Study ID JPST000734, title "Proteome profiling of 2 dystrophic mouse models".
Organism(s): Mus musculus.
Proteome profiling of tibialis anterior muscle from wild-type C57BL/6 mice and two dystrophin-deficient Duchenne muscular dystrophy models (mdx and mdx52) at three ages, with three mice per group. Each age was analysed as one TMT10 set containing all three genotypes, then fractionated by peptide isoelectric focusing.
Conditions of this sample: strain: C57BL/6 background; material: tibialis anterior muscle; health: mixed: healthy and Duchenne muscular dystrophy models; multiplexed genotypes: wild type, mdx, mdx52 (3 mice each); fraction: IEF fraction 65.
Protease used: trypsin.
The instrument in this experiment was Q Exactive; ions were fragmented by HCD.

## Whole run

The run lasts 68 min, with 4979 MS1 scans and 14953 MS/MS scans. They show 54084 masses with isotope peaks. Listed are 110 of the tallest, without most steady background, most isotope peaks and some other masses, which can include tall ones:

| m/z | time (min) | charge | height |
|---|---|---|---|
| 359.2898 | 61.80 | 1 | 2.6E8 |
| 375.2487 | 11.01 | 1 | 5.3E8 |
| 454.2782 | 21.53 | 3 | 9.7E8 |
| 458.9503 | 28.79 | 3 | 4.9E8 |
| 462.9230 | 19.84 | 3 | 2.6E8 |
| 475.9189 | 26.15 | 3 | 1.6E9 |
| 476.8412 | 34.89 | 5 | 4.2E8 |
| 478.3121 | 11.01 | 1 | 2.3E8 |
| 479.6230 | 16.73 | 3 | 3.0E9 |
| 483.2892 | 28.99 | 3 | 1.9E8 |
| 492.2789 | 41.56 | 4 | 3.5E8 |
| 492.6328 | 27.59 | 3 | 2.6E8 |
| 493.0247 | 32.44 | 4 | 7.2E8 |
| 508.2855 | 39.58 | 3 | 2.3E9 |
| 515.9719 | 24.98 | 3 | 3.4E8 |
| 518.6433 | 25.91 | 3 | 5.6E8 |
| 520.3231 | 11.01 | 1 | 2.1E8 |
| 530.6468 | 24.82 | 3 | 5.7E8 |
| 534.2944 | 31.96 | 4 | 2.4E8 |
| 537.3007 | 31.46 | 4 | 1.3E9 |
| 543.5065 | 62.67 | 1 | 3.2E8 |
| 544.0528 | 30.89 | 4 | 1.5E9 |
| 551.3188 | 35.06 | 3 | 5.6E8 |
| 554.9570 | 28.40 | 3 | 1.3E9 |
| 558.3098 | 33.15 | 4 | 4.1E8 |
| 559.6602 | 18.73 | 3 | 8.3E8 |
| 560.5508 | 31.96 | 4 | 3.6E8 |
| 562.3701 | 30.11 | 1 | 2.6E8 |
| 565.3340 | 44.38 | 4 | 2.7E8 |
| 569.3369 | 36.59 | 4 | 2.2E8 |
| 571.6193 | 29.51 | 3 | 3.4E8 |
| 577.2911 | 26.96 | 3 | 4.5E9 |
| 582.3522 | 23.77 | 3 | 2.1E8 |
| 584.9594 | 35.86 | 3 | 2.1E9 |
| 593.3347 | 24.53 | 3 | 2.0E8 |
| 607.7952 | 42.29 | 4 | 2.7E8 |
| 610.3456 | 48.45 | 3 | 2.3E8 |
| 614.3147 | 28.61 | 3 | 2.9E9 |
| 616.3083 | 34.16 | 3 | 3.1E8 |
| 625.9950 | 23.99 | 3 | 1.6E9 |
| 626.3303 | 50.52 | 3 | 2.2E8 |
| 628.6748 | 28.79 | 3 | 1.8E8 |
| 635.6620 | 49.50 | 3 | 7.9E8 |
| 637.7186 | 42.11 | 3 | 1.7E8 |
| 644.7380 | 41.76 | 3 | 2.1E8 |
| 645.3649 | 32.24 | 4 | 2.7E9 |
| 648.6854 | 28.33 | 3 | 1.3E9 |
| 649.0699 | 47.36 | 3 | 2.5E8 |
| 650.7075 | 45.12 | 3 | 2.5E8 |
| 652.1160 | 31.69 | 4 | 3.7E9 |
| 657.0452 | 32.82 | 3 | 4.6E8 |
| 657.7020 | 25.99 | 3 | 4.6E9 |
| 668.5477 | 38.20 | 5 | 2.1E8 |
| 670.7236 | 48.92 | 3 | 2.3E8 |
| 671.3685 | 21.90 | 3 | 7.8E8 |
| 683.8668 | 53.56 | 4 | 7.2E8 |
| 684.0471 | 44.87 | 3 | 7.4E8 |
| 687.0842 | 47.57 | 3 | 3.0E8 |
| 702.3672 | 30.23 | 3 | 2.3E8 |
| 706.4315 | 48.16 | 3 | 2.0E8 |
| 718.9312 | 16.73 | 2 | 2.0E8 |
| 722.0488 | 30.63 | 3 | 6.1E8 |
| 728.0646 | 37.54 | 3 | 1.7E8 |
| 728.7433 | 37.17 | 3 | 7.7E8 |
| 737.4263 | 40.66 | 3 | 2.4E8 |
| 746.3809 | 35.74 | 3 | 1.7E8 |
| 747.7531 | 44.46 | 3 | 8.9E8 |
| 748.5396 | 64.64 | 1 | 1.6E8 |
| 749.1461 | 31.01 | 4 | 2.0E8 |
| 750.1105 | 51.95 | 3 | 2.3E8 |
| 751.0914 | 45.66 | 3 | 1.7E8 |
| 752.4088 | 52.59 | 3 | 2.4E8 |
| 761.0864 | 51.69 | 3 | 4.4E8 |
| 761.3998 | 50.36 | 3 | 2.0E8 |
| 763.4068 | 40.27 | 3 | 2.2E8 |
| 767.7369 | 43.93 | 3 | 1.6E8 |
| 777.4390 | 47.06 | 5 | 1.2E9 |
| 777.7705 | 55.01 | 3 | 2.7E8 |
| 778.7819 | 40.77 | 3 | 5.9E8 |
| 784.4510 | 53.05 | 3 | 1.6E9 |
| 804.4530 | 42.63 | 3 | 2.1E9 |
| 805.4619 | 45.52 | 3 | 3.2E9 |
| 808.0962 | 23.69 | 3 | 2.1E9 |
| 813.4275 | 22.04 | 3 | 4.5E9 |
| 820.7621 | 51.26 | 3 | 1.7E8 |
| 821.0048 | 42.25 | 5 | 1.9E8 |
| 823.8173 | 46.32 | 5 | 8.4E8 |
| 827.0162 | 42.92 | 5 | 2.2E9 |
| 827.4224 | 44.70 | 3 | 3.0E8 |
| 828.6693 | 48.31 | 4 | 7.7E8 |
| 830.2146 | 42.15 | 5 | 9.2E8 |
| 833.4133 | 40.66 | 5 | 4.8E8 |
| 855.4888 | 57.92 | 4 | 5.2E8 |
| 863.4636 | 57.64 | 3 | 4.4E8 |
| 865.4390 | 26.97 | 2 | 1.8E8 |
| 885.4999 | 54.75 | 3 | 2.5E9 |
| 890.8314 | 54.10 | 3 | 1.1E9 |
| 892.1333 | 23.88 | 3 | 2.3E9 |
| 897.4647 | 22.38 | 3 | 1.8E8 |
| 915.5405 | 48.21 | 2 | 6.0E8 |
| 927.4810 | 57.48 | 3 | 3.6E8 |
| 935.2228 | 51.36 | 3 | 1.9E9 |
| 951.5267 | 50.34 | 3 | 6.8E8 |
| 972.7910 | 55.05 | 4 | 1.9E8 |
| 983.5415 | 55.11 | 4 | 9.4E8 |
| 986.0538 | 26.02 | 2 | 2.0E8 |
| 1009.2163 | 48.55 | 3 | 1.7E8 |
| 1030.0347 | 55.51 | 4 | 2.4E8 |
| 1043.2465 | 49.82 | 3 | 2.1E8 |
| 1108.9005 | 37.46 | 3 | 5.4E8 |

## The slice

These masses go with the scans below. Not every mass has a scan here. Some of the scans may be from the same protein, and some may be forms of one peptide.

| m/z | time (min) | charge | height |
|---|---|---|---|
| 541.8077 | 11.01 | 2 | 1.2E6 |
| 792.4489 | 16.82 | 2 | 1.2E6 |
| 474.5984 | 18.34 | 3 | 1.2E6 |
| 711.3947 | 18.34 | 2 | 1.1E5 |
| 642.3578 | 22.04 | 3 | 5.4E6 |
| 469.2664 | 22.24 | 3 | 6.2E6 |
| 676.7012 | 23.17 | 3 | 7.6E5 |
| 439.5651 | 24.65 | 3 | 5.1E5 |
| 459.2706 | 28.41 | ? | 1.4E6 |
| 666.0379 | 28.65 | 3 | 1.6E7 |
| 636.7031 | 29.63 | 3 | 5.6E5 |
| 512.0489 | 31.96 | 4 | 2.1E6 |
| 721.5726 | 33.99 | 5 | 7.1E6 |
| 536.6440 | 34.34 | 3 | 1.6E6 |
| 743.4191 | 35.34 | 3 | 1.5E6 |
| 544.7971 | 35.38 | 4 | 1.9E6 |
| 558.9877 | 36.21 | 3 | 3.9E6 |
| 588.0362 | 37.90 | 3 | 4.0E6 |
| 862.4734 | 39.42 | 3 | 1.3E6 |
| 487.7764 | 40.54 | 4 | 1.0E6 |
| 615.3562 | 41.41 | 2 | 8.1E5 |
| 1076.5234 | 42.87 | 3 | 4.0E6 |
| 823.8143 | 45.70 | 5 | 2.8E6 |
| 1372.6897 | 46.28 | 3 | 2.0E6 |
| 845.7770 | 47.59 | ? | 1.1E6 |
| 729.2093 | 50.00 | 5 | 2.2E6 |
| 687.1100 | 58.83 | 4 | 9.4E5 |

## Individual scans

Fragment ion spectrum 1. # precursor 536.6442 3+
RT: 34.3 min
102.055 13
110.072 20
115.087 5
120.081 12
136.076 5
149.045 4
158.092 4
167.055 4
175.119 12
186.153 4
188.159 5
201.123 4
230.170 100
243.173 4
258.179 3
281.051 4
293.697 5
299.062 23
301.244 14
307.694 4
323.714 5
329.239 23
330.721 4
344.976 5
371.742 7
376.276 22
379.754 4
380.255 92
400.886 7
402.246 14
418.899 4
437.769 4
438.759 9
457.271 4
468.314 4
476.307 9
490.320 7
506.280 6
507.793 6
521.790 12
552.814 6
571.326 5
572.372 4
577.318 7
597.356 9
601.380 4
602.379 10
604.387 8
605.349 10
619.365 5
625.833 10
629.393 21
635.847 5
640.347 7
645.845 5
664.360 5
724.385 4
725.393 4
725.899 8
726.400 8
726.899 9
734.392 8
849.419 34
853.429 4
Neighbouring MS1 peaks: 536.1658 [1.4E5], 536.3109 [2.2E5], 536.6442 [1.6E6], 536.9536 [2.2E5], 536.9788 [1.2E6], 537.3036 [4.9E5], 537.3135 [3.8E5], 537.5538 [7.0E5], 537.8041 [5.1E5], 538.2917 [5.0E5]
Proposed sequence: [TMT6plex]-VFEEDIGGRK[TMT6plex]
Assignment confidence: 0.99
Lower-ranked matches: none close
Fragment matches: 230.170 = whole tag; 380.255 = y5^2; 849.419 = b5; 329.239 = b1; 376.276 = y1; 629.393 = y4-17; 301.244 = a1; 102.055 = E immonium; 120.081 = F immonium; 605.349 = b3; 476.307 = b2; 734.392 = b4; 640.347 = y9^2; 371.742 = y5-17^2; 323.714 = y4^2; 572.372 = y3-17; 437.769 = y6^2; 258.179 = y2-17^2

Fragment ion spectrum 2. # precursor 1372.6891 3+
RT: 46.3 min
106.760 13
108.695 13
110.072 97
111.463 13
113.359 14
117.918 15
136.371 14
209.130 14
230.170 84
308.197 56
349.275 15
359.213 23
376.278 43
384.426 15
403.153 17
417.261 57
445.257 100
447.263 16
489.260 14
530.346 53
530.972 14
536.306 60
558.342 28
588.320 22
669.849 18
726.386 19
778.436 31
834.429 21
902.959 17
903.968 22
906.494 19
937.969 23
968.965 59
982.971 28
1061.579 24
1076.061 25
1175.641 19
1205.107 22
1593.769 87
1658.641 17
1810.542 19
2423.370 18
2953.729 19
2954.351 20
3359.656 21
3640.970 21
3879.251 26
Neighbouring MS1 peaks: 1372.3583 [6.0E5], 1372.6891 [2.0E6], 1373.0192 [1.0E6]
Proposed sequence: [TMT6plex]-ESEK[TMT6plex]ENYLSEHC[Carbamidomethyl]PPLHIPGSMSEVQELC[Carbamidomethyl]K[TMT6plex] selected as M+1
Assignment confidence: 0.99
Lower-ranked matches: none close
Fragment matches: 445.257 = internal PPLH; 110.072 = H immonium; 1593.769 = y12; 230.170 = whole tag; 536.306 = y2; 308.197 = internal PPL; 376.278 = y1; 778.436 = y4; 558.342 = internal PPLHI; 982.971 = b12^2; 1076.061 = y17^2; 1061.579 = b5; 359.213 = b1; 1205.107 = b16^2; 588.320 = b6^2; 834.429 = b10^2; 726.386 = b8^2; 1175.641 = b6; 906.494 = y5; 669.849 = b7^2; 902.959 = b11^2

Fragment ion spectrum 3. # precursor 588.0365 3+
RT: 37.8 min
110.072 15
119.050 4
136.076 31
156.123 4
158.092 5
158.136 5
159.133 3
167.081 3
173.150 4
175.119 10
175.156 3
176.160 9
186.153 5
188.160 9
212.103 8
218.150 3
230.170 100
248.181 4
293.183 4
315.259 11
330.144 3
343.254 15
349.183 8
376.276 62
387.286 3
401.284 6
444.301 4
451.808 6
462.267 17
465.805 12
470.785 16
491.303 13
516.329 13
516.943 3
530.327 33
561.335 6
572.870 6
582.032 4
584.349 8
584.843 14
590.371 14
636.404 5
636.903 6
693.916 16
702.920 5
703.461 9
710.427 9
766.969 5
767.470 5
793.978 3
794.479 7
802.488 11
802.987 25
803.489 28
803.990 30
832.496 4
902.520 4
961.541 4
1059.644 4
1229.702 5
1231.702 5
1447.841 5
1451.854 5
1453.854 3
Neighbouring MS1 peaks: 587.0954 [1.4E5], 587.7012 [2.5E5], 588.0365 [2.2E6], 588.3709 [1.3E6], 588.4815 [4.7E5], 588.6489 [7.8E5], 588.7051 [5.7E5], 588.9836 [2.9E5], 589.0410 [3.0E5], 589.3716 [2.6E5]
Proposed sequence: [TMT6plex]-LTK[TMT6plex]EEIVDK[TMT6plex]
Assignment confidence: 0.99
Lower-ranked matches: none close
Fragment matches: 230.170 = whole tag; 376.276 = y1; 530.327 = b5^2; 693.916 = b8^2; 343.254 = b1; 590.371 = y3; 491.303 = y2; 465.805 = b4^2; 315.259 = a1; 710.427 = y8^2; 703.461 = y4; 636.903 = b7^2 isotope; 401.284 = b3^2; 636.404 = b7^2; 444.301 = b2; 582.032 = precursor-18^3; 961.541 = y6; 832.496 = y5; 1059.644 = b5

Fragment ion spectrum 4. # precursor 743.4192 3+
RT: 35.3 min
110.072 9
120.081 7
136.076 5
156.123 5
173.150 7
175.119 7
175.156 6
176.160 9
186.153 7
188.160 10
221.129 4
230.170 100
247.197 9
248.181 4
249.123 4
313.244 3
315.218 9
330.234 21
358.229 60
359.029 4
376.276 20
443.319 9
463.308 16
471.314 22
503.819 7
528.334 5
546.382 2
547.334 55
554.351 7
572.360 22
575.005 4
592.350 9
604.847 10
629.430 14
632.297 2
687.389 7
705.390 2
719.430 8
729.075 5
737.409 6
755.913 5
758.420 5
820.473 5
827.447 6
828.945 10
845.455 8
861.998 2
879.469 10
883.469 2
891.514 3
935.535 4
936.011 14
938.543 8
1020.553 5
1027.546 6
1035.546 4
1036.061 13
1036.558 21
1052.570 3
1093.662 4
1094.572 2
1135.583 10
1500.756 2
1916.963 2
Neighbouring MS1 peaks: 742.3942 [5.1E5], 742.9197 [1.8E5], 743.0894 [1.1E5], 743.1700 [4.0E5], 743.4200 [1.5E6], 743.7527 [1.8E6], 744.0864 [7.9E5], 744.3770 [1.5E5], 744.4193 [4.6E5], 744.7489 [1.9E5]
Proposed sequence: [TMT6plex]-QLTFTAEDSGK[TMT6plex]ESK[TMT6plex]
Assignment confidence: 0.99
Lower-ranked matches: none close
Fragment matches: 230.170 = whole tag; 358.229 = b1; 547.334 = y6^2; 572.360 = b3; 471.314 = b2; 330.234 = a1; 376.276 = y1; 463.308 = y2; 936.011 = y13^2; 604.847 = y7^2; 1135.583 = b8; 828.945 = y11^2; 879.469 = y12^2; 592.350 = y3; 443.319 = a2; 719.430 = b4; 554.351 = b3-18; 120.081 = F immonium; 503.819 = y5^2; 737.409 = precursor-18^3; 1020.553 = b7; 820.473 = b5; 249.123 = internal TF; 1093.662 = y6; 221.129 = internal TF-28; 891.514 = b6; 883.469 = b12^2

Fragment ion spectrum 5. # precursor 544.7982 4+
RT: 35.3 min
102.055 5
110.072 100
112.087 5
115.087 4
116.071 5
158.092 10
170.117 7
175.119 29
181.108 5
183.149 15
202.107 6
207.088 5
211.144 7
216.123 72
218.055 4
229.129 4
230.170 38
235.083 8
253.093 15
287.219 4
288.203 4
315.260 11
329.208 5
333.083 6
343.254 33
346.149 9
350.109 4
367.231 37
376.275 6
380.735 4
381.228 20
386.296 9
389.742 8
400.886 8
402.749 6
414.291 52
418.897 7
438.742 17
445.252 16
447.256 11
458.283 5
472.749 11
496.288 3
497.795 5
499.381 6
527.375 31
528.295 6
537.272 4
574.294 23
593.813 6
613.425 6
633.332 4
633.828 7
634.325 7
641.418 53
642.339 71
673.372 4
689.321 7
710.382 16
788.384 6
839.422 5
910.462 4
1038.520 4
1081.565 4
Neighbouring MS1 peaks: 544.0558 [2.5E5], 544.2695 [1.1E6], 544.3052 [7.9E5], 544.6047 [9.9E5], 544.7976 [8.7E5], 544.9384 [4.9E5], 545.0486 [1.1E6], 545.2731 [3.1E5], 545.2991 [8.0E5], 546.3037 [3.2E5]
Proposed sequence: [TMT6plex]-LAINHDPLERVDEAQAR
Assignment confidence: 0.99
Lower-ranked matches: none close
Fragment matches: 110.072 = H immonium; 642.339 = y11^2; 641.418 = b4; 414.291 = b2; 230.170 = whole tag; 343.254 = b1; 527.375 = b3; 175.119 = y1; 574.294 = y5; 381.228 = b5-17^2; 438.742 = b6-17^2; 710.382 = internal PLERVD; 445.252 = y4; 253.093 = internal HD; 183.149 = internal PL-28; 315.260 = a1; 472.749 = y8^2; 447.256 = b6^2; 158.092 = y1-17; 386.296 = a2; 389.742 = b5^2; 634.325 = y11-17^2 isotope; 633.828 = y11-17^2; 211.144 = internal PL; 689.321 = y6; 788.384 = y7; 613.425 = a4; 593.813 = y10^2; 499.381 = a3; 112.087 = R-17 immonium; 102.055 = E immonium; 537.272 = y9^2; 229.129 = y2-17; 633.332 = y11-18^2; 380.735 = b5-18^2; 496.288 = internal PLER

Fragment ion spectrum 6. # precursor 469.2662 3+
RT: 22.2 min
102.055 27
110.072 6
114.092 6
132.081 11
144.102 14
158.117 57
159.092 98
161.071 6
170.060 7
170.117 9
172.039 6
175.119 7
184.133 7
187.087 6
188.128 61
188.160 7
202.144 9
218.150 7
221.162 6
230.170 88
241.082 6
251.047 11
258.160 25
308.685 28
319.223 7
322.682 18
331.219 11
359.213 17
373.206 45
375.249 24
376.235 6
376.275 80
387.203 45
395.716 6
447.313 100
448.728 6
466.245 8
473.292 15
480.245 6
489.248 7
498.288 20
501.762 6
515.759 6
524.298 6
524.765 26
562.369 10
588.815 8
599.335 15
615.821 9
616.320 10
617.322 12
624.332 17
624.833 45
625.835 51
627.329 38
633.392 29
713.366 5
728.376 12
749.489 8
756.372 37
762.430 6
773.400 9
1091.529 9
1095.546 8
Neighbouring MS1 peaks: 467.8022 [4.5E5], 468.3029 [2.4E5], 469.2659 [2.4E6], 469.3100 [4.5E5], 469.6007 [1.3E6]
Proposed sequence: [TMT6plex]-EREEWAK[TMT6plex]
Assignment confidence: 0.99
Lower-ranked matches: none close
Fragment matches: 447.313 = y2; 159.092 = W immonium; 230.170 = whole tag; 376.275 = y1; 373.206 = y4-17^2; 387.203 = b4^2; 627.329 = b3-17; 756.372 = b4-17; 633.392 = y3; 308.685 = y3-17^2; 102.055 = E immonium; 258.160 = b2^2; 498.288 = b2-17; 322.682 = b3^2; 359.213 = b1; 331.219 = a1; 773.400 = b4; 480.245 = b5^2; 524.298 = y6^2; 515.759 = b6^2; 762.430 = y4

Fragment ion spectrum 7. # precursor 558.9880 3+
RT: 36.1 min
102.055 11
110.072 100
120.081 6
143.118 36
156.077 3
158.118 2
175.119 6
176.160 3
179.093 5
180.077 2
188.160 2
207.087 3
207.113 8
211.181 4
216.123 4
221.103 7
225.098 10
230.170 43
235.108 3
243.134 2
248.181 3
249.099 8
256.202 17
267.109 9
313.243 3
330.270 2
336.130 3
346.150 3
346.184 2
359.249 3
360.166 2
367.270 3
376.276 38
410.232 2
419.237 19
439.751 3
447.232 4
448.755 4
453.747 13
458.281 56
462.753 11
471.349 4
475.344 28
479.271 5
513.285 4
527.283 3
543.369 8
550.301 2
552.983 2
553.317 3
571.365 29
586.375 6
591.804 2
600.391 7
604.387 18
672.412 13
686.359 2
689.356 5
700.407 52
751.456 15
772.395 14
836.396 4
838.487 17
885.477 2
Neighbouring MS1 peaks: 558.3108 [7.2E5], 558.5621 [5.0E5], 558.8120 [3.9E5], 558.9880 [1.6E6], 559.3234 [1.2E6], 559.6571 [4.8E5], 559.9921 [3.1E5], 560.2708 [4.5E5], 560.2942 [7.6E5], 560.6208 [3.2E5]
Proposed sequence: [TMT6plex]-K[Succinyl]IEHSFEVK[TMT6plex]
Assignment confidence: 0.90
Lower-ranked matches: none close
Fragment matches: 110.072 = H immonium; 458.281 = b1; 700.407 = b3; 230.170 = whole tag; 376.276 = y1; 571.365 = b2; 475.344 = y2; 419.237 = b4^2; 604.387 = y3; 838.487 = y5; 751.456 = y4; 453.747 = b5-18^2; 672.412 = a3; 102.055 = E immonium; 462.753 = b5^2; 225.098 = internal HS; 267.109 = internal EH; 249.099 = internal EH-18; 543.369 = a2; 207.113 = internal SF-28; 120.081 = F immonium; 586.375 = y3-18; 479.271 = y6-18^2; 235.108 = internal SF; 527.283 = b6-18^2; 553.317 = precursor-17^3; 359.249 = y1-17; 207.087 = internal HS-18; 410.232 = b4-18^2; 552.983 = precursor-18^3; 591.804 = b7-18^2; 243.134 = internal IE

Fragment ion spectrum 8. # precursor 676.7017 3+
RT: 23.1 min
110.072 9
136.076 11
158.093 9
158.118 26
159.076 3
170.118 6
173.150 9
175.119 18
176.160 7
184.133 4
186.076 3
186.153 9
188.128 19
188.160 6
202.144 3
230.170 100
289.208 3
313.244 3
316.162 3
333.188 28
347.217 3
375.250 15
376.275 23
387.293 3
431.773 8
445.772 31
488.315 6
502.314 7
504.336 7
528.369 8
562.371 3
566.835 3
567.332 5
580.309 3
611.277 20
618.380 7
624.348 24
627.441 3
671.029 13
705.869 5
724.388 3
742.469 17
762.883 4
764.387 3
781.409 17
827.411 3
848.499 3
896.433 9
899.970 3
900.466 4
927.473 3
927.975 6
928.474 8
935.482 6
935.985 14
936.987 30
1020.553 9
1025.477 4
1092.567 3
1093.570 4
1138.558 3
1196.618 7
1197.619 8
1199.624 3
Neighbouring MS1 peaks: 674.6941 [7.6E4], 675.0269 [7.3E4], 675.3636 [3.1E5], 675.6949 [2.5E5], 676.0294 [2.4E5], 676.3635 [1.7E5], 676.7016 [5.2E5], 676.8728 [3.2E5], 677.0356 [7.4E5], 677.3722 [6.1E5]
Proposed sequence: [TMT6plex]-SSK[TMT6plex]ELEDM[Dioxidation]NQK[TMT6plex]
Assignment confidence: 0.90
Lower-ranked matches: none close
Fragment matches: 230.170 = whole tag; 445.772 = b4^2; 624.348 = b7^2; 376.275 = y1; 781.409 = y4; 671.029 = precursor-17^3; 896.433 = y5; 618.380 = y3; 504.336 = y2; 502.314 = b5^2; 705.869 = b8^2; 762.883 = b9^2; 1025.477 = y6; 566.835 = b6^2; 289.208 = a1; 764.387 = y4-17; 1138.558 = y7

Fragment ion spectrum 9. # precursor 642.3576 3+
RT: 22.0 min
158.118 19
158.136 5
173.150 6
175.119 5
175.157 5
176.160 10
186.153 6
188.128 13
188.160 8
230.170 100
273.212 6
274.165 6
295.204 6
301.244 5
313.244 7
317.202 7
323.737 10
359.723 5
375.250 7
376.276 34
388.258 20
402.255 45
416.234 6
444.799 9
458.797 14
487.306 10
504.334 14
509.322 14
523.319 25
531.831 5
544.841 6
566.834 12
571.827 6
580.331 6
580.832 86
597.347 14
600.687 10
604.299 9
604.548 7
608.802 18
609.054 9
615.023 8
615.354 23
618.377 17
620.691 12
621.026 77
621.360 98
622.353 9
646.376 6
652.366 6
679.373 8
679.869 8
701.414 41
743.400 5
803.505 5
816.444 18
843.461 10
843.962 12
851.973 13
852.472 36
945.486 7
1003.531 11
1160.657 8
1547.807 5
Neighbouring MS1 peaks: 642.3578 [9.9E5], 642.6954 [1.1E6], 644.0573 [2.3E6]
Compared with scan 8, the neutral mass is about 103.03 Da lighter. Shared peaks include scan 8's y1, y2 and y3.
Proposed sequence: [TMT6plex]-SK[TMT6plex]ELEDM[Oxidation]NQK[TMT6plex]
Assignment confidence: 0.99
Lower-ranked matches: none close
Fragment matches: 230.170 = whole tag; 621.360 = precursor-64^3 isotope; 580.832 = b6^2; 621.026 = precursor-64^3; 402.255 = b3^2; 701.414 = y4-64; 376.276 = y1; 523.319 = b5^2; 816.444 = y5-64; 618.377 = y3; 504.334 = y2; 458.797 = b4^2; 487.306 = y2-17; 1160.657 = b6; 317.202 = b1; 945.486 = y6-64; 571.827 = b6-18^2; 803.505 = b3

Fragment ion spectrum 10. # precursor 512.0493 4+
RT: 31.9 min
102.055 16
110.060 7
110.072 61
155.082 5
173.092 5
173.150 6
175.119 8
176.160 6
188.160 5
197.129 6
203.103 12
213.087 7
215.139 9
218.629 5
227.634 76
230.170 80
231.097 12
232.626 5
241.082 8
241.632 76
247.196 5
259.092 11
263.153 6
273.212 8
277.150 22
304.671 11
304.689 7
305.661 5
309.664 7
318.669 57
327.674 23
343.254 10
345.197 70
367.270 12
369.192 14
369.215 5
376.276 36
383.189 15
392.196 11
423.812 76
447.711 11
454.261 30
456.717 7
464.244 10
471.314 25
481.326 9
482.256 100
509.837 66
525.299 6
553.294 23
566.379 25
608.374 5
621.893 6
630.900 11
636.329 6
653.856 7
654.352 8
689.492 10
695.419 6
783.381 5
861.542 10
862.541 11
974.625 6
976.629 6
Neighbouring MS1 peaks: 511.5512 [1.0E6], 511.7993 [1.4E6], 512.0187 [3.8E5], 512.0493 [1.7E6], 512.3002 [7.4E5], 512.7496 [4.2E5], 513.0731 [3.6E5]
Proposed sequence: [TMT6plex]-DHATEELGDLK[TMT6plex]K[TMT6plex] selected as M+2
Assignment confidence: 0.99
Lower-ranked matches: none close
Fragment matches: 482.256 = b2; 230.170 = whole tag; 423.812 = y3^2; 241.632 = b2^2; 345.197 = b1; 509.837 = y5^2; 110.072 = H immonium; 318.669 = b4-18^2; 376.276 = y1; 454.261 = a2; 566.379 = y6^2; 553.294 = b3; 327.674 = b4^2; 277.150 = b3^2; 102.055 = E immonium; 383.189 = b5-18^2; 231.097 = internal TE; 367.270 = y2^2; 203.103 = internal TE-28; 630.900 = y7^2; 259.092 = internal EE; 392.196 = b5^2; 447.711 = b6-18^2; 464.244 = b2-18; 481.326 = y4^2; 241.082 = internal EE-18; 213.087 = internal TE-18; 456.717 = b6^2; 621.893 = y7-18^2; 636.329 = b4-18; 525.299 = a3; 695.419 = y8^2; 155.082 = internal AT-18; 783.381 = b5; 232.626 = b2-18^2; 173.092 = internal AT

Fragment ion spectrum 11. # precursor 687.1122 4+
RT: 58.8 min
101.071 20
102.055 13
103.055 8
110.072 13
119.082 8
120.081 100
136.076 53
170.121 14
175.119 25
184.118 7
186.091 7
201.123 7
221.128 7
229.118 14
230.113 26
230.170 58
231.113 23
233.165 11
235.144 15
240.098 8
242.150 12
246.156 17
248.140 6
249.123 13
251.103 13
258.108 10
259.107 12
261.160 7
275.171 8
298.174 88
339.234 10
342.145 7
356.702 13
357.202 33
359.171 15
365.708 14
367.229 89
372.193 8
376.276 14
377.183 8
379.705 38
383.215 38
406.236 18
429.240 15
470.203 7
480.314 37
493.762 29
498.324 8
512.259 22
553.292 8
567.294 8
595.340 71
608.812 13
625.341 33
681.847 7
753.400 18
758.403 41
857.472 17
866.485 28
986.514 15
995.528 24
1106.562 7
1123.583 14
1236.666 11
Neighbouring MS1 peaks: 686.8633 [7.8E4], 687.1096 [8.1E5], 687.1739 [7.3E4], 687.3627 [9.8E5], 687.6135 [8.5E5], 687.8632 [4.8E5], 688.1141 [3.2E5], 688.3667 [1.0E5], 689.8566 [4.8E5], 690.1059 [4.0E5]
Proposed sequence: [TMT6plex]-HLN[Deamidated]YVEFTQFLQELQLEHAR
Assignment confidence: 0.99
Lower-ranked matches: none close
Fragment matches: 120.081 = F immonium; 367.229 = b1; 298.174 = b3^2; 595.340 = b3; 230.170 = whole tag; 136.076 = Y immonium; 758.403 = b4; 383.215 = y3; 379.705 = b4^2; 480.314 = b2; 625.341 = y5; 493.762 = b6^2; 866.485 = y7; 230.113 = internal TQ; 175.119 = y1; 995.528 = y8; 231.113 = internal FT-18; 512.259 = y4; 101.071 = Q immonium; 753.400 = y6; 246.156 = y2; 857.472 = b5; 359.171 = internal FTQ-18; 986.514 = b6; 429.240 = b5^2; 1123.583 = y9; 229.118 = internal LN[Deamidated]; 102.055 = E immonium; 608.812 = b8-18^2; 110.072 = H immonium; 249.123 = internal FT; 242.150 = internal LQ; 233.165 = internal FL-28; 1236.666 = y10; 258.108 = internal QE; 339.234 = a1; 553.292 = y9-18^2; 567.294 = b7^2; 377.183 = internal FTQ; 240.098 = internal QE-18; 221.128 = internal FT-28; 1106.562 = y9-17; 184.118 = b1^2; 201.123 = internal LN[Deamidated]-28; 261.160 = internal FL; 681.847 = b9^2

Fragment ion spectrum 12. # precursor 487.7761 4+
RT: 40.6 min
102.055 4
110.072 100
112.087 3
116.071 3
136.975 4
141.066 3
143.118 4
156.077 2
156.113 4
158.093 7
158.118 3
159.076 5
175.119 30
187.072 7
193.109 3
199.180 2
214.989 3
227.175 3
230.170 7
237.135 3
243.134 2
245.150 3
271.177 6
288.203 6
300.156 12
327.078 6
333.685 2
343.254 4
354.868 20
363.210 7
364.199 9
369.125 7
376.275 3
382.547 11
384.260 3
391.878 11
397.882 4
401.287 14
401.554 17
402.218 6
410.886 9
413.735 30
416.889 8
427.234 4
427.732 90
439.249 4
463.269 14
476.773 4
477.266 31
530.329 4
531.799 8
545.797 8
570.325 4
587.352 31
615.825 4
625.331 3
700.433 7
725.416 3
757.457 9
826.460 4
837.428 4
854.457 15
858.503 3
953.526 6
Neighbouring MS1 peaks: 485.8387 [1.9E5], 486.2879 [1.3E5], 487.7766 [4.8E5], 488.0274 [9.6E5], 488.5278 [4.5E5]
Proposed sequence: [TMT6plex]-LRD[Dehydrated]EEVHTGLGELLR
Assignment confidence: 0.80
Lower-ranked matches: [TMT6plex]-LRDE[Dehydrated]EVHTGLGELLR [0.10]; something else [0.10]
Fragment matches, taking the likeliest candidate: 110.072 = H immonium; 427.732 = b5^2; 477.266 = b6^2; 587.352 = y5; 175.119 = y1; 854.457 = b5; 401.287 = y3; 300.156 = internal LGE; 364.199 = b7^3; 757.457 = y7; 416.889 = b9^3; 545.797 = b7^2; 158.093 = y1-17; 230.170 = whole tag; 700.433 = y6; 187.072 = internal GE; 363.210 = b4^2; 288.203 = y2; 953.526 = b6; 271.177 = y2-17; 159.076 = internal TG; 102.055 = E immonium; 343.254 = b1; 530.329 = y4; 570.325 = y5-17; 826.460 = a5; 615.825 = b9-18^2; 397.882 = b8^3; 837.428 = b5-17; 725.416 = b4; 384.260 = y3-17; 237.135 = internal VH; 141.066 = internal TG-18; 112.087 = R-17 immonium; 227.175 = internal LL; 858.503 = y8; 243.134 = internal EL; 199.180 = internal LL-28

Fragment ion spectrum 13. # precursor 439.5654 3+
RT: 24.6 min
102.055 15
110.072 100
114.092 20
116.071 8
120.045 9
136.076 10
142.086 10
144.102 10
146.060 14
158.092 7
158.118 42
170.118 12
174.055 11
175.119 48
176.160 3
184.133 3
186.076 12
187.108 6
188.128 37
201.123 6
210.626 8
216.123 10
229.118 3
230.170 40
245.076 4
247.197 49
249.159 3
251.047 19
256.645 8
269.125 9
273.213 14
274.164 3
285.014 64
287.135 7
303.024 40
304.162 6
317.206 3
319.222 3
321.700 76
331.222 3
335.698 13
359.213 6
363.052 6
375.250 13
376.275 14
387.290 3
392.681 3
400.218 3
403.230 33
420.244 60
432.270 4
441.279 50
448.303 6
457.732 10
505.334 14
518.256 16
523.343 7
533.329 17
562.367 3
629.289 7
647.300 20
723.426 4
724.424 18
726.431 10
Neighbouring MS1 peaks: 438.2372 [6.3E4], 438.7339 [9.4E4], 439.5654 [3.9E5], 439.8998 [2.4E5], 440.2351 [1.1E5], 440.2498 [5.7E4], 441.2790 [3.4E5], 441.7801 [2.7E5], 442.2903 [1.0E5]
Proposed sequence: [TMT6plex]-W[Trp->Kynurenin]IHEDVER
Assignment confidence: 0.90
Lower-ranked matches: none close
Fragment matches: 110.072 = H immonium; 420.244 = b1; 175.119 = y1; 230.170 = whole tag; 403.230 = y3; 647.300 = y5; 533.329 = b2; 518.256 = y4; 102.055 = E immonium; 505.334 = a2; 335.698 = b3^2; 457.732 = b5^2; 287.135 = y2-17; 629.289 = y5-18; 158.092 = y1-17; 304.162 = y2; 400.218 = b4^2; 392.681 = y6^2

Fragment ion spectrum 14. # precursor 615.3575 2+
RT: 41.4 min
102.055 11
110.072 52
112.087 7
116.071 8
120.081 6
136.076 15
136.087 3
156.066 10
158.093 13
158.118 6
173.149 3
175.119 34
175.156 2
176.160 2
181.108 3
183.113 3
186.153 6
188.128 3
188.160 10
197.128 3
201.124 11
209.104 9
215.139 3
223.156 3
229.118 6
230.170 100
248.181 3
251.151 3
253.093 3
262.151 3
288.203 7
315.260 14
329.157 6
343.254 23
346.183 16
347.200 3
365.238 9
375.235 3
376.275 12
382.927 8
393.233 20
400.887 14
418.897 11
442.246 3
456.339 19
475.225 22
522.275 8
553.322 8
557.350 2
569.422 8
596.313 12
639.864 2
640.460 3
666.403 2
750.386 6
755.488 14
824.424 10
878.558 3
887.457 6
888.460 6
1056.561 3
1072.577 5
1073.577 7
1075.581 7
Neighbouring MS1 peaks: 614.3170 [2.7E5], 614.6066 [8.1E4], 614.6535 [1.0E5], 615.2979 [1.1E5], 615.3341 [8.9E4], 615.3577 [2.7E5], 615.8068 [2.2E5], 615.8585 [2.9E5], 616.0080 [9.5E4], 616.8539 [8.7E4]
Proposed sequence: [TMT6plex]-LLLADENGR
Assignment confidence: 0.99
Lower-ranked matches: none close
Fragment matches: 230.170 = whole tag; 175.119 = y1; 343.254 = b1; 475.225 = y4; 456.339 = b2; 346.183 = y3; 315.260 = a1; 755.488 = b5; 158.093 = y1-17; 102.055 = E immonium; 569.422 = b3; 112.087 = R-17 immonium; 888.460 = y8 isotope; 887.457 = y8; 329.157 = y3-17; 640.460 = b4

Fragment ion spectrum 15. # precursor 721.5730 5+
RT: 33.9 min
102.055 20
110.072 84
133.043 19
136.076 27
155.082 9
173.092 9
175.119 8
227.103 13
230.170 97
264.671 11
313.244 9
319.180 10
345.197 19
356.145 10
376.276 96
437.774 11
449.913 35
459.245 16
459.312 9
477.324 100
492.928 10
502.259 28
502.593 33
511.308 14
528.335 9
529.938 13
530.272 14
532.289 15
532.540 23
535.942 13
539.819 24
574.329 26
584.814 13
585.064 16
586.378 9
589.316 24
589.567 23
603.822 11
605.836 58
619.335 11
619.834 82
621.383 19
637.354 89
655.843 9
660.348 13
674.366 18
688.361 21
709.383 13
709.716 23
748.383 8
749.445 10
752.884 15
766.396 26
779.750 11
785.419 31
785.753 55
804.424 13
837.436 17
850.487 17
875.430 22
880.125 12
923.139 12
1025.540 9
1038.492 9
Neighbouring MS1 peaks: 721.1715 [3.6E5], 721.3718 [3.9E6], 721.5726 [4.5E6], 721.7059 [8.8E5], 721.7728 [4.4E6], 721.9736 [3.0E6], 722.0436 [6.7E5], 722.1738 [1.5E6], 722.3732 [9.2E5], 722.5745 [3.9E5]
Proposed sequence: [TMT6plex]-DK[TMT6plex]ATFGC[Carbamidomethyl]HETYK[TMT6plex]LDGPEEAEC[Carbamidomethyl]TK[TMT6plex] selected as M+1
Assignment confidence: 0.99
Lower-ranked matches: none close
Fragment matches: 477.324 = y2; 230.170 = whole tag; 376.276 = y1; 637.354 = y3; 110.072 = H immonium; 619.834 = b7^2; 785.753 = b14^3 isotope; 502.593 = b9^3 isotope; 785.419 = b14^3; 502.259 = b9^3; 136.076 = Y immonium; 766.396 = y4; 539.819 = b6^2; 709.716 = b12^3 isotope; 688.361 = b8^2; 102.055 = E immonium; 133.043 = C(cam) immonium; 345.197 = b1; 837.436 = y5; 459.245 = b8^3; 752.884 = b9^2; 511.308 = b5^2; 804.424 = b15^3; 227.103 = internal PE; 535.942 = b10^3; 709.383 = b12^3; 437.774 = b4^2; 356.145 = internal PEE; 319.180 = y3^2; 459.312 = y2-18; 173.092 = internal AT; 155.082 = internal GP; 586.378 = internal K[TMT6plex]LD; 748.383 = y4-18

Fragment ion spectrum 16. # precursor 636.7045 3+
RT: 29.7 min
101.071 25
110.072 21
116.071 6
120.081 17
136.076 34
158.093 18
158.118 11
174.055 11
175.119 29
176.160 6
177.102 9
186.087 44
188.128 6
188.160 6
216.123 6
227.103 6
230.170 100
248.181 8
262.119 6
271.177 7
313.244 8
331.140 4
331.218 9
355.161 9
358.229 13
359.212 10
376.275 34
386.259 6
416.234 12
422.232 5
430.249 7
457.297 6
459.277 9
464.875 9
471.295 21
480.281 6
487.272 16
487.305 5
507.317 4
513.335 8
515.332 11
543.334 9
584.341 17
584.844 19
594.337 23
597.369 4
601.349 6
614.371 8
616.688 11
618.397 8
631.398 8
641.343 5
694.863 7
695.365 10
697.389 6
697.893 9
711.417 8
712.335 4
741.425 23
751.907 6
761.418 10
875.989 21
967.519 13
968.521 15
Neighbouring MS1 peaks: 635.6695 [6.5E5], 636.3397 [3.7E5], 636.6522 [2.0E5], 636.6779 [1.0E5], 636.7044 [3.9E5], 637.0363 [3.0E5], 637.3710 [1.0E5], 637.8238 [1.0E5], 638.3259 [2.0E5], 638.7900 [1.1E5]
Proposed sequence: [TMT6plex]-EGAPK[TMT6plex]PEPEQVIR
Assignment confidence: 0.99
Lower-ranked matches: none close
Fragment matches: 230.170 = whole tag; 175.119 = y1; 101.071 = Q immonium; 741.425 = y6; 471.295 = b5^2; 584.844 = b7^2 isotope; 158.093 = y1-17; 584.341 = b7^2; 487.272 = b3; 968.521 = y8 isotope; 967.519 = y8; 416.234 = b2; 515.332 = y4; 359.212 = b1; 761.418 = b10^2; 459.277 = a3; 355.161 = internal PEQ; 331.218 = a1; 697.893 = b9^2 isotope; 711.417 = y10^2; 271.177 = y2-17; 697.389 = b9^2

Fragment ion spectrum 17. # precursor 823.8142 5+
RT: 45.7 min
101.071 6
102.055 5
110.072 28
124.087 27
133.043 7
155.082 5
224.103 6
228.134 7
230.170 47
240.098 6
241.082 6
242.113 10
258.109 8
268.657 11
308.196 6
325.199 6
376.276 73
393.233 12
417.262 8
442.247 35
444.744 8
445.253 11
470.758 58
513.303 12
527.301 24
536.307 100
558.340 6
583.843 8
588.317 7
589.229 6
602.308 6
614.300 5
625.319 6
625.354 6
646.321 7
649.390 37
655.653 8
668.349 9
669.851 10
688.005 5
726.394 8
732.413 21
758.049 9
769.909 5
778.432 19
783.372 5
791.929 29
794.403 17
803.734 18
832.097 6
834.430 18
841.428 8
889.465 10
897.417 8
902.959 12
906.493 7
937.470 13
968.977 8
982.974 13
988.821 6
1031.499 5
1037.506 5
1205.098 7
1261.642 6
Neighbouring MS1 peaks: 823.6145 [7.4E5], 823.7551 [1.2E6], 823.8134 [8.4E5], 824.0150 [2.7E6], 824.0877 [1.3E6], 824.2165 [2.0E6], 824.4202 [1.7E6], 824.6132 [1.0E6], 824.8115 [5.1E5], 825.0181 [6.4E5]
Proposed sequence: [TMT6plex]-ESEK[TMT6plex]ENYLSEHC[Carbamidomethyl]PPLHIPGSMSEVQELC[Carbamidomethyl]K[TMT6plex]
Assignment confidence: 0.99
Lower-ranked matches: none close
Fragment matches: 536.307 = y2; 376.276 = y1; 230.170 = whole tag; 649.390 = y3; 110.072 = H immonium; 778.432 = y4; 834.430 = b10^2; 803.734 = b16^3; 982.974 = b12^2; 902.959 = b11^2; 268.657 = y2^2; 445.253 = internal PPLH; 669.851 = b7^2; 889.465 = y5-17; 242.113 = internal PGS; 758.049 = b15^3; 258.109 = internal QE; 841.428 = b17^3; 726.394 = b8^2; 444.744 = y5-18^2; 655.653 = b12^3; 133.043 = C(cam) immonium; 906.493 = y5; 1205.098 = b16^2; 228.134 = internal VQ; 588.317 = b6^2; 558.340 = internal PPLHI; 308.196 = internal PPL; 240.098 = internal QE-18; 1261.642 = b17^2; 589.229 = internal PGSMSE; 224.103 = internal PGS-18; 325.199 = y3^2; 602.308 = b11^3; 101.071 = Q immonium; 102.055 = E immonium; 769.909 = b9^2; 688.005 = b13^3; 155.082 = internal PG; 1031.499 = b13^2; 1037.506 = b23^3

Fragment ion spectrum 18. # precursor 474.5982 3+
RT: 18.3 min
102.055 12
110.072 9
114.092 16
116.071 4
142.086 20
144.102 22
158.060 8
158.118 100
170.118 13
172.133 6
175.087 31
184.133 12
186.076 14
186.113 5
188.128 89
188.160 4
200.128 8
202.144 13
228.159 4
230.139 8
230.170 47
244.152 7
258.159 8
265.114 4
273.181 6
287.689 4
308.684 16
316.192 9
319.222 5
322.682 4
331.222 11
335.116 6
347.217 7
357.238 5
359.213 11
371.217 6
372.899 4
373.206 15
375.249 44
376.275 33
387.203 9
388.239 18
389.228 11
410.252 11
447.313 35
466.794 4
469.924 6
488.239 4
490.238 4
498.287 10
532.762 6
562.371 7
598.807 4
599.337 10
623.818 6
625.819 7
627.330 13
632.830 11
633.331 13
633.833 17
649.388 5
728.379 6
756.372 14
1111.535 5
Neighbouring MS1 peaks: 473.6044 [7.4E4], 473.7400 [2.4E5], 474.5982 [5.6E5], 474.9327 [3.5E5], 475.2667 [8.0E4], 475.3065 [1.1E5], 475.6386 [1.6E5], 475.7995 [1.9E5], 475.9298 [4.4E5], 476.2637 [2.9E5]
Compared with scan 6, this peptide measures about 16.00 Da heavier. Recurring here: scan 6's b1, b2^2, b3^2, b4^2, y1 and y2. Moved by the same mass, divided by the ion's charge: scan 6's b5^2 to 488.239, y3 to 649.388.
Proposed sequence: [TMT6plex]-EREEW[Oxidation]AK[TMT6plex]
Assignment confidence: 0.90
Lower-ranked matches: none close
Fragment matches: 230.170 = whole tag; 447.313 = y2; 376.275 = y1; 756.372 = b4-17; 627.330 = b3-17; 102.055 = E immonium; 359.213 = b1; 498.287 = b2-17; 387.203 = b4^2; 258.159 = b2^2; 649.388 = y3; 322.682 = b3^2; 488.239 = b5^2

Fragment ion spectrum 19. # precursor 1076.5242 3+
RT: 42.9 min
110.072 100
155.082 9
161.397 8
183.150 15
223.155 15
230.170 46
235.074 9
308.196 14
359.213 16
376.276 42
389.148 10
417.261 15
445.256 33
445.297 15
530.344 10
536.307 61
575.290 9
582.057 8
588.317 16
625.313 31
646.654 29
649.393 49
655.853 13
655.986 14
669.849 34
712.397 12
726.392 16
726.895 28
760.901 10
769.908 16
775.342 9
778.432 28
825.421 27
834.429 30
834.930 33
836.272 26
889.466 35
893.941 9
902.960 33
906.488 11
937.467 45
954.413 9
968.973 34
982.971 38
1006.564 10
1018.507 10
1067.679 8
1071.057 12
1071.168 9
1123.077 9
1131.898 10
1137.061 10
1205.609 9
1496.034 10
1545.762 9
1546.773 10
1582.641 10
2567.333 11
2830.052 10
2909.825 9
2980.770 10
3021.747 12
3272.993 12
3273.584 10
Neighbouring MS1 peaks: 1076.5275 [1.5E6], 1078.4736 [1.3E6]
Compared with scan 17, the neutral mass is about 887.48 Da lighter. The peaks in common include scan 17's b6^2, b7^2, b8^2, b9^2, b10^2, b11^2 and b12^2.
Proposed sequence: [TMT6plex]-ESEK[TMT6plex]ENYLSEHC[Carbamidomethyl]PPLHIPGSMSEV
Assignment confidence: 0.75
Lower-ranked matches: something else [0.25]
Fragment matches: 110.072 = H immonium; 230.170 = whole tag; 982.971 = b12^2; 669.849 = b7^2; 445.256 = internal PPLH; 834.930 = b10^2 isotope; 902.960 = b11^2; 834.429 = b10^2; 825.421 = b10-18^2; 359.213 = b1; 588.317 = b6^2; 769.908 = b9^2; 726.392 = b8^2; 308.196 = internal PPL; 760.901 = b9-18^2; 575.290 = b3

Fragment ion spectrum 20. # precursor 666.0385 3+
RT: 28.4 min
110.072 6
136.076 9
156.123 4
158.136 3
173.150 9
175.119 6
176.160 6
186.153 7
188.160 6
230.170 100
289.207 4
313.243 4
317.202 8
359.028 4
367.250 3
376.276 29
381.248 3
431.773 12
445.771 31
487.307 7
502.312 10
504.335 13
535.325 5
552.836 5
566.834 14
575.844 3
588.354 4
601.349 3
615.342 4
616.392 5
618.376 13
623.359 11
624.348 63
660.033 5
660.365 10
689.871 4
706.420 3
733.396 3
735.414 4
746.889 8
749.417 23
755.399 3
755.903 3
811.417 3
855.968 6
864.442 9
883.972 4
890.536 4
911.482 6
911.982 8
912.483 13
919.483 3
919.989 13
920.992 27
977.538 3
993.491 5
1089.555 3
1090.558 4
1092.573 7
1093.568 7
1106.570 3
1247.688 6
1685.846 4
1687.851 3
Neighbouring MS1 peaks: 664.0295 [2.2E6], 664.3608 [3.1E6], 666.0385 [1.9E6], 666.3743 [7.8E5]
Relative to scan 8, the neutral mass is about 31.99 Da lighter. Shared peaks include scan 8's b4^2, b5^2, b6^2, b7^2, y1, y2 and y3. Shifted by that mass, divided by the ion's charge: that scan's b8^2 to 689.871, b9^2 to 746.889, y4 to 749.417, y5 to 864.442, y6 to 993.491.
Proposed sequence: [TMT6plex]-SSK[TMT6plex]ELEDMNQK[TMT6plex]
Assignment confidence: 0.99
Lower-ranked matches: none close
Fragment matches: 230.170 = whole tag; 624.348 = b7^2; 445.771 = b4^2; 376.276 = y1; 749.417 = y4; 566.834 = b6^2; 504.335 = y2; 618.376 = y3; 660.365 = precursor-17^3; 502.312 = b5^2; 864.442 = y5; 317.202 = b1; 746.889 = b9^2; 487.307 = y2-17; 1247.688 = b7; 993.491 = y6; 660.033 = precursor-18^3; 615.342 = b7-18^2; 1090.558 = y7-17 isotope; 289.207 = a1; 890.536 = b4; 689.871 = b8^2; 381.248 = b3^2; 601.349 = y3-17; 1089.555 = y7-17; 1106.570 = y7

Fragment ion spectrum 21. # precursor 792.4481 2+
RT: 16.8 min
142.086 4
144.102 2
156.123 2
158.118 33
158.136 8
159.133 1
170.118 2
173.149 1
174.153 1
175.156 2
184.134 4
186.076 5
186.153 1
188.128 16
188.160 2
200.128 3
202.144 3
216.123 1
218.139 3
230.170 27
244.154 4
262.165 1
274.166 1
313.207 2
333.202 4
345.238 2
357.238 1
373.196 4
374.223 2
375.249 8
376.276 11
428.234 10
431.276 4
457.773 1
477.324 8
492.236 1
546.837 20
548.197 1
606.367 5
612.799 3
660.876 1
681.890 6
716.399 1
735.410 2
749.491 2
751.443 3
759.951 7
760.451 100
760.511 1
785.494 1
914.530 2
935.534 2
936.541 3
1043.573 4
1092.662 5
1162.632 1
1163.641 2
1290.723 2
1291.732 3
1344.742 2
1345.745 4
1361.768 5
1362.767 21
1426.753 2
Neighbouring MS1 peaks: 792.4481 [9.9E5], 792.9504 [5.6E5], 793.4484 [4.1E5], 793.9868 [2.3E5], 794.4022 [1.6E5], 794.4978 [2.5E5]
Proposed sequence: [TMT6plex]-M[Oxidation]DK[TMT6plex]EETK[TMT6plex]
Assignment confidence: 0.90
Lower-ranked matches: none close
Fragment matches: 760.451 = precursor-64^2; 230.170 = whole tag; 546.837 = y5^2; 376.276 = y1; 428.234 = b2-64; 477.324 = y2; 606.367 = y3; 1092.662 = y5; 1043.573 = b5-64; 914.530 = b4-64; 735.410 = y4; 492.236 = b2; 785.494 = b3-64

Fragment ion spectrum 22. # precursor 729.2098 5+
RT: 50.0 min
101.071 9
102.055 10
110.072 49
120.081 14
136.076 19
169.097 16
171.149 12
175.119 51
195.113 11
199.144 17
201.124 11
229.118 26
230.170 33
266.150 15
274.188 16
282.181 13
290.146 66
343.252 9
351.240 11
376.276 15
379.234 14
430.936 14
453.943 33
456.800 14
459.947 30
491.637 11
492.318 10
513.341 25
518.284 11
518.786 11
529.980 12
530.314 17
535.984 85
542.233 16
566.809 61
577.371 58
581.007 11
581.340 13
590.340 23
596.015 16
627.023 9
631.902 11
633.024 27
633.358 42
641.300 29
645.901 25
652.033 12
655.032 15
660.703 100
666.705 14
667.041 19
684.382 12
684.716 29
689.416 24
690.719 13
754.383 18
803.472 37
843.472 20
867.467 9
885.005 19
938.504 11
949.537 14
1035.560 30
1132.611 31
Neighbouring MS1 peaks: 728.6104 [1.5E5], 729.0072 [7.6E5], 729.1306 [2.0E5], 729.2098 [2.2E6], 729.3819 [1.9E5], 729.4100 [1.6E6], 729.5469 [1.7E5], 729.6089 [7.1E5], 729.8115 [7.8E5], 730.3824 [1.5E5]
Proposed sequence: [TMT6plex]-EK[TMT6plex]PVIQHSIDYQTAVVEIPPALIVHDDR selected as M+1
Assignment confidence: 0.98
Lower-ranked matches: none close
Fragment matches: 535.984 = b10^3; 290.146 = y2; 566.809 = y10^2; 577.371 = b6^2; 175.119 = y1; 110.072 = H immonium; 633.358 = b12^3 isotope; 803.472 = b10^2; 230.170 = whole tag; 1132.611 = y10; 1035.560 = y9; 459.947 = b8^3; 641.300 = y5; 633.024 = b12^3; 229.118 = internal ID; 513.341 = b5^2; 645.901 = b7^2; 689.416 = b8^2; 590.340 = b11^3; 885.005 = b11^2; 667.041 = b13^3 isotope; 136.076 = Y immonium; 754.383 = y6; 199.144 = internal VV; 542.233 = y4; 169.097 = internal PA; 266.150 = internal PPA; 379.234 = internal IPPA; 456.800 = b4^2; 666.705 = b13^3; 430.936 = b7^3; 282.181 = internal PAL; 171.149 = internal VV-28; 518.786 = y9^2 isotope; 518.284 = y9^2; 201.124 = internal SI; 938.504 = y8; 195.113 = internal PP; 102.055 = E immonium; 492.318 = internal PPALI; 867.467 = y7; 101.071 = Q immonium

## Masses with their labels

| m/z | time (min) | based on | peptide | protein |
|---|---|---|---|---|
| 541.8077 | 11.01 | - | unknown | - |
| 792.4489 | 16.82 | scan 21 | [TMT6plex]-M[Oxidation]DK[TMT6plex]EETK[TMT6plex] | Calu |
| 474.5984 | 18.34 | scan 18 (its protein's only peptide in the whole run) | [TMT6plex]-EREEW[Oxidation]AK[TMT6plex] | Uqcrb (rests on one peptide) |
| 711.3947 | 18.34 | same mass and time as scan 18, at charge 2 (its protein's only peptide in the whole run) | [TMT6plex]-EREEW[Oxidation]AK[TMT6plex] | Uqcrb (rests on one peptide) |
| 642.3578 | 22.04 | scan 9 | [TMT6plex]-SK[TMT6plex]ELEDM[Oxidation]NQK[TMT6plex] | Tnni2 |
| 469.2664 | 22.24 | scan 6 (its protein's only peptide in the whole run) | [TMT6plex]-EREEWAK[TMT6plex] | Uqcrb (rests on one peptide) |
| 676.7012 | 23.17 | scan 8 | [TMT6plex]-SSK[TMT6plex]ELEDM[Dioxidation]NQK[TMT6plex] | Tnni2 |
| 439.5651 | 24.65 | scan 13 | [TMT6plex]-W[Trp->Kynurenin]IHEDVER | Calu |
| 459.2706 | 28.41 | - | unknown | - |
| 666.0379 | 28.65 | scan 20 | [TMT6plex]-SSK[TMT6plex]ELEDMNQK[TMT6plex] | Tnni2 |
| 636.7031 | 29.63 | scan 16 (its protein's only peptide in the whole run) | [TMT6plex]-EGAPK[TMT6plex]PEPEQVIR | Dtx2 (rests on one peptide) |
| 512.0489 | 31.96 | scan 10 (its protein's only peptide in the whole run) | [TMT6plex]-DHATEELGDLK[TMT6plex]K[TMT6plex] selected as M+2 | Golgb1 (rests on one peptide) |
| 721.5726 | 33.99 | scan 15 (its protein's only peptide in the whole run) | [TMT6plex]-DK[TMT6plex]ATFGC[Carbamidomethyl]HETYK[TMT6plex]LDGPEEAEC[Carbamidomethyl]TK[TMT6plex] selected as M+1 | Apoh (rests on one peptide) |
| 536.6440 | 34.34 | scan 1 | [TMT6plex]-VFEEDIGGRK[TMT6plex] | Gpd1 |
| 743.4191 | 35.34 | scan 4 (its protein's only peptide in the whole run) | [TMT6plex]-QLTFTAEDSGK[TMT6plex]ESK[TMT6plex] | Tsnax (rests on one peptide) |
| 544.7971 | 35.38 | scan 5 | [TMT6plex]-LAINHDPLERVDEAQAR | Mypn |
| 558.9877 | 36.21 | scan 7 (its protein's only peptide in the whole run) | [TMT6plex]-K[Succinyl]IEHSFEVK[TMT6plex] | Pzp (rests on one peptide) |
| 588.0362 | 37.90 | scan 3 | [TMT6plex]-LTK[TMT6plex]EEIVDK[TMT6plex] | Calu |
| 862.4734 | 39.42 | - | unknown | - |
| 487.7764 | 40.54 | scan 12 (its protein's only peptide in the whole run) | [TMT6plex]-LRD[Dehydrated]EEVHTGLGELLR (site uncertain) | Serpinh1 (rests on one peptide) |
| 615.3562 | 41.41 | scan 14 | [TMT6plex]-LLLADENGR | Slc25a12 |
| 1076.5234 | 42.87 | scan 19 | [TMT6plex]-ESEK[TMT6plex]ENYLSEHC[Carbamidomethyl]PPLHIPGSMSEV (uncertain) | Tnni2, if the peptide is right |
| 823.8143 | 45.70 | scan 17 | [TMT6plex]-ESEK[TMT6plex]ENYLSEHC[Carbamidomethyl]PPLHIPGSMSEVQELC[Carbamidomethyl]K[TMT6plex] | Tnni2 |
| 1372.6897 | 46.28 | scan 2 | [TMT6plex]-ESEK[TMT6plex]ENYLSEHC[Carbamidomethyl]PPLHIPGSMSEVQELC[Carbamidomethyl]K[TMT6plex] selected as M+1 | Tnni2 |
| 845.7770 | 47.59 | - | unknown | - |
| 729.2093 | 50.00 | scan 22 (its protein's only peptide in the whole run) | [TMT6plex]-EK[TMT6plex]PVIQHSIDYQTAVVEIPPALIVHDDR selected as M+1 | Diaph2 (rests on one peptide) |
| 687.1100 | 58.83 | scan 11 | [TMT6plex]-HLN[Deamidated]YVEFTQFLQELQLEHAR | Slc25a12 |

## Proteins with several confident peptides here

- Scans 2, 8, 9, 17 and 20: 3 peptides of Troponin I, fast skeletal muscle (Tnni2, P13412). These scans cover residues 38-66 and 89-99 of its 182 residues. Scan 19 may belong here too.
- Scans 3, 13 and 21: 3 peptides of Calumenin (Calu, O35887). These scans cover residues 104-111, 249-255 and 285-293 of its 315 residues.
- Scans 11 and 14: 2 peptides of Electrogenic aspartate/glutamate antiporter SLC25A12, mitochondrial (Slc25a12, Q8BH59). These scans cover residues 144-163 and 507-515 of its 677 residues.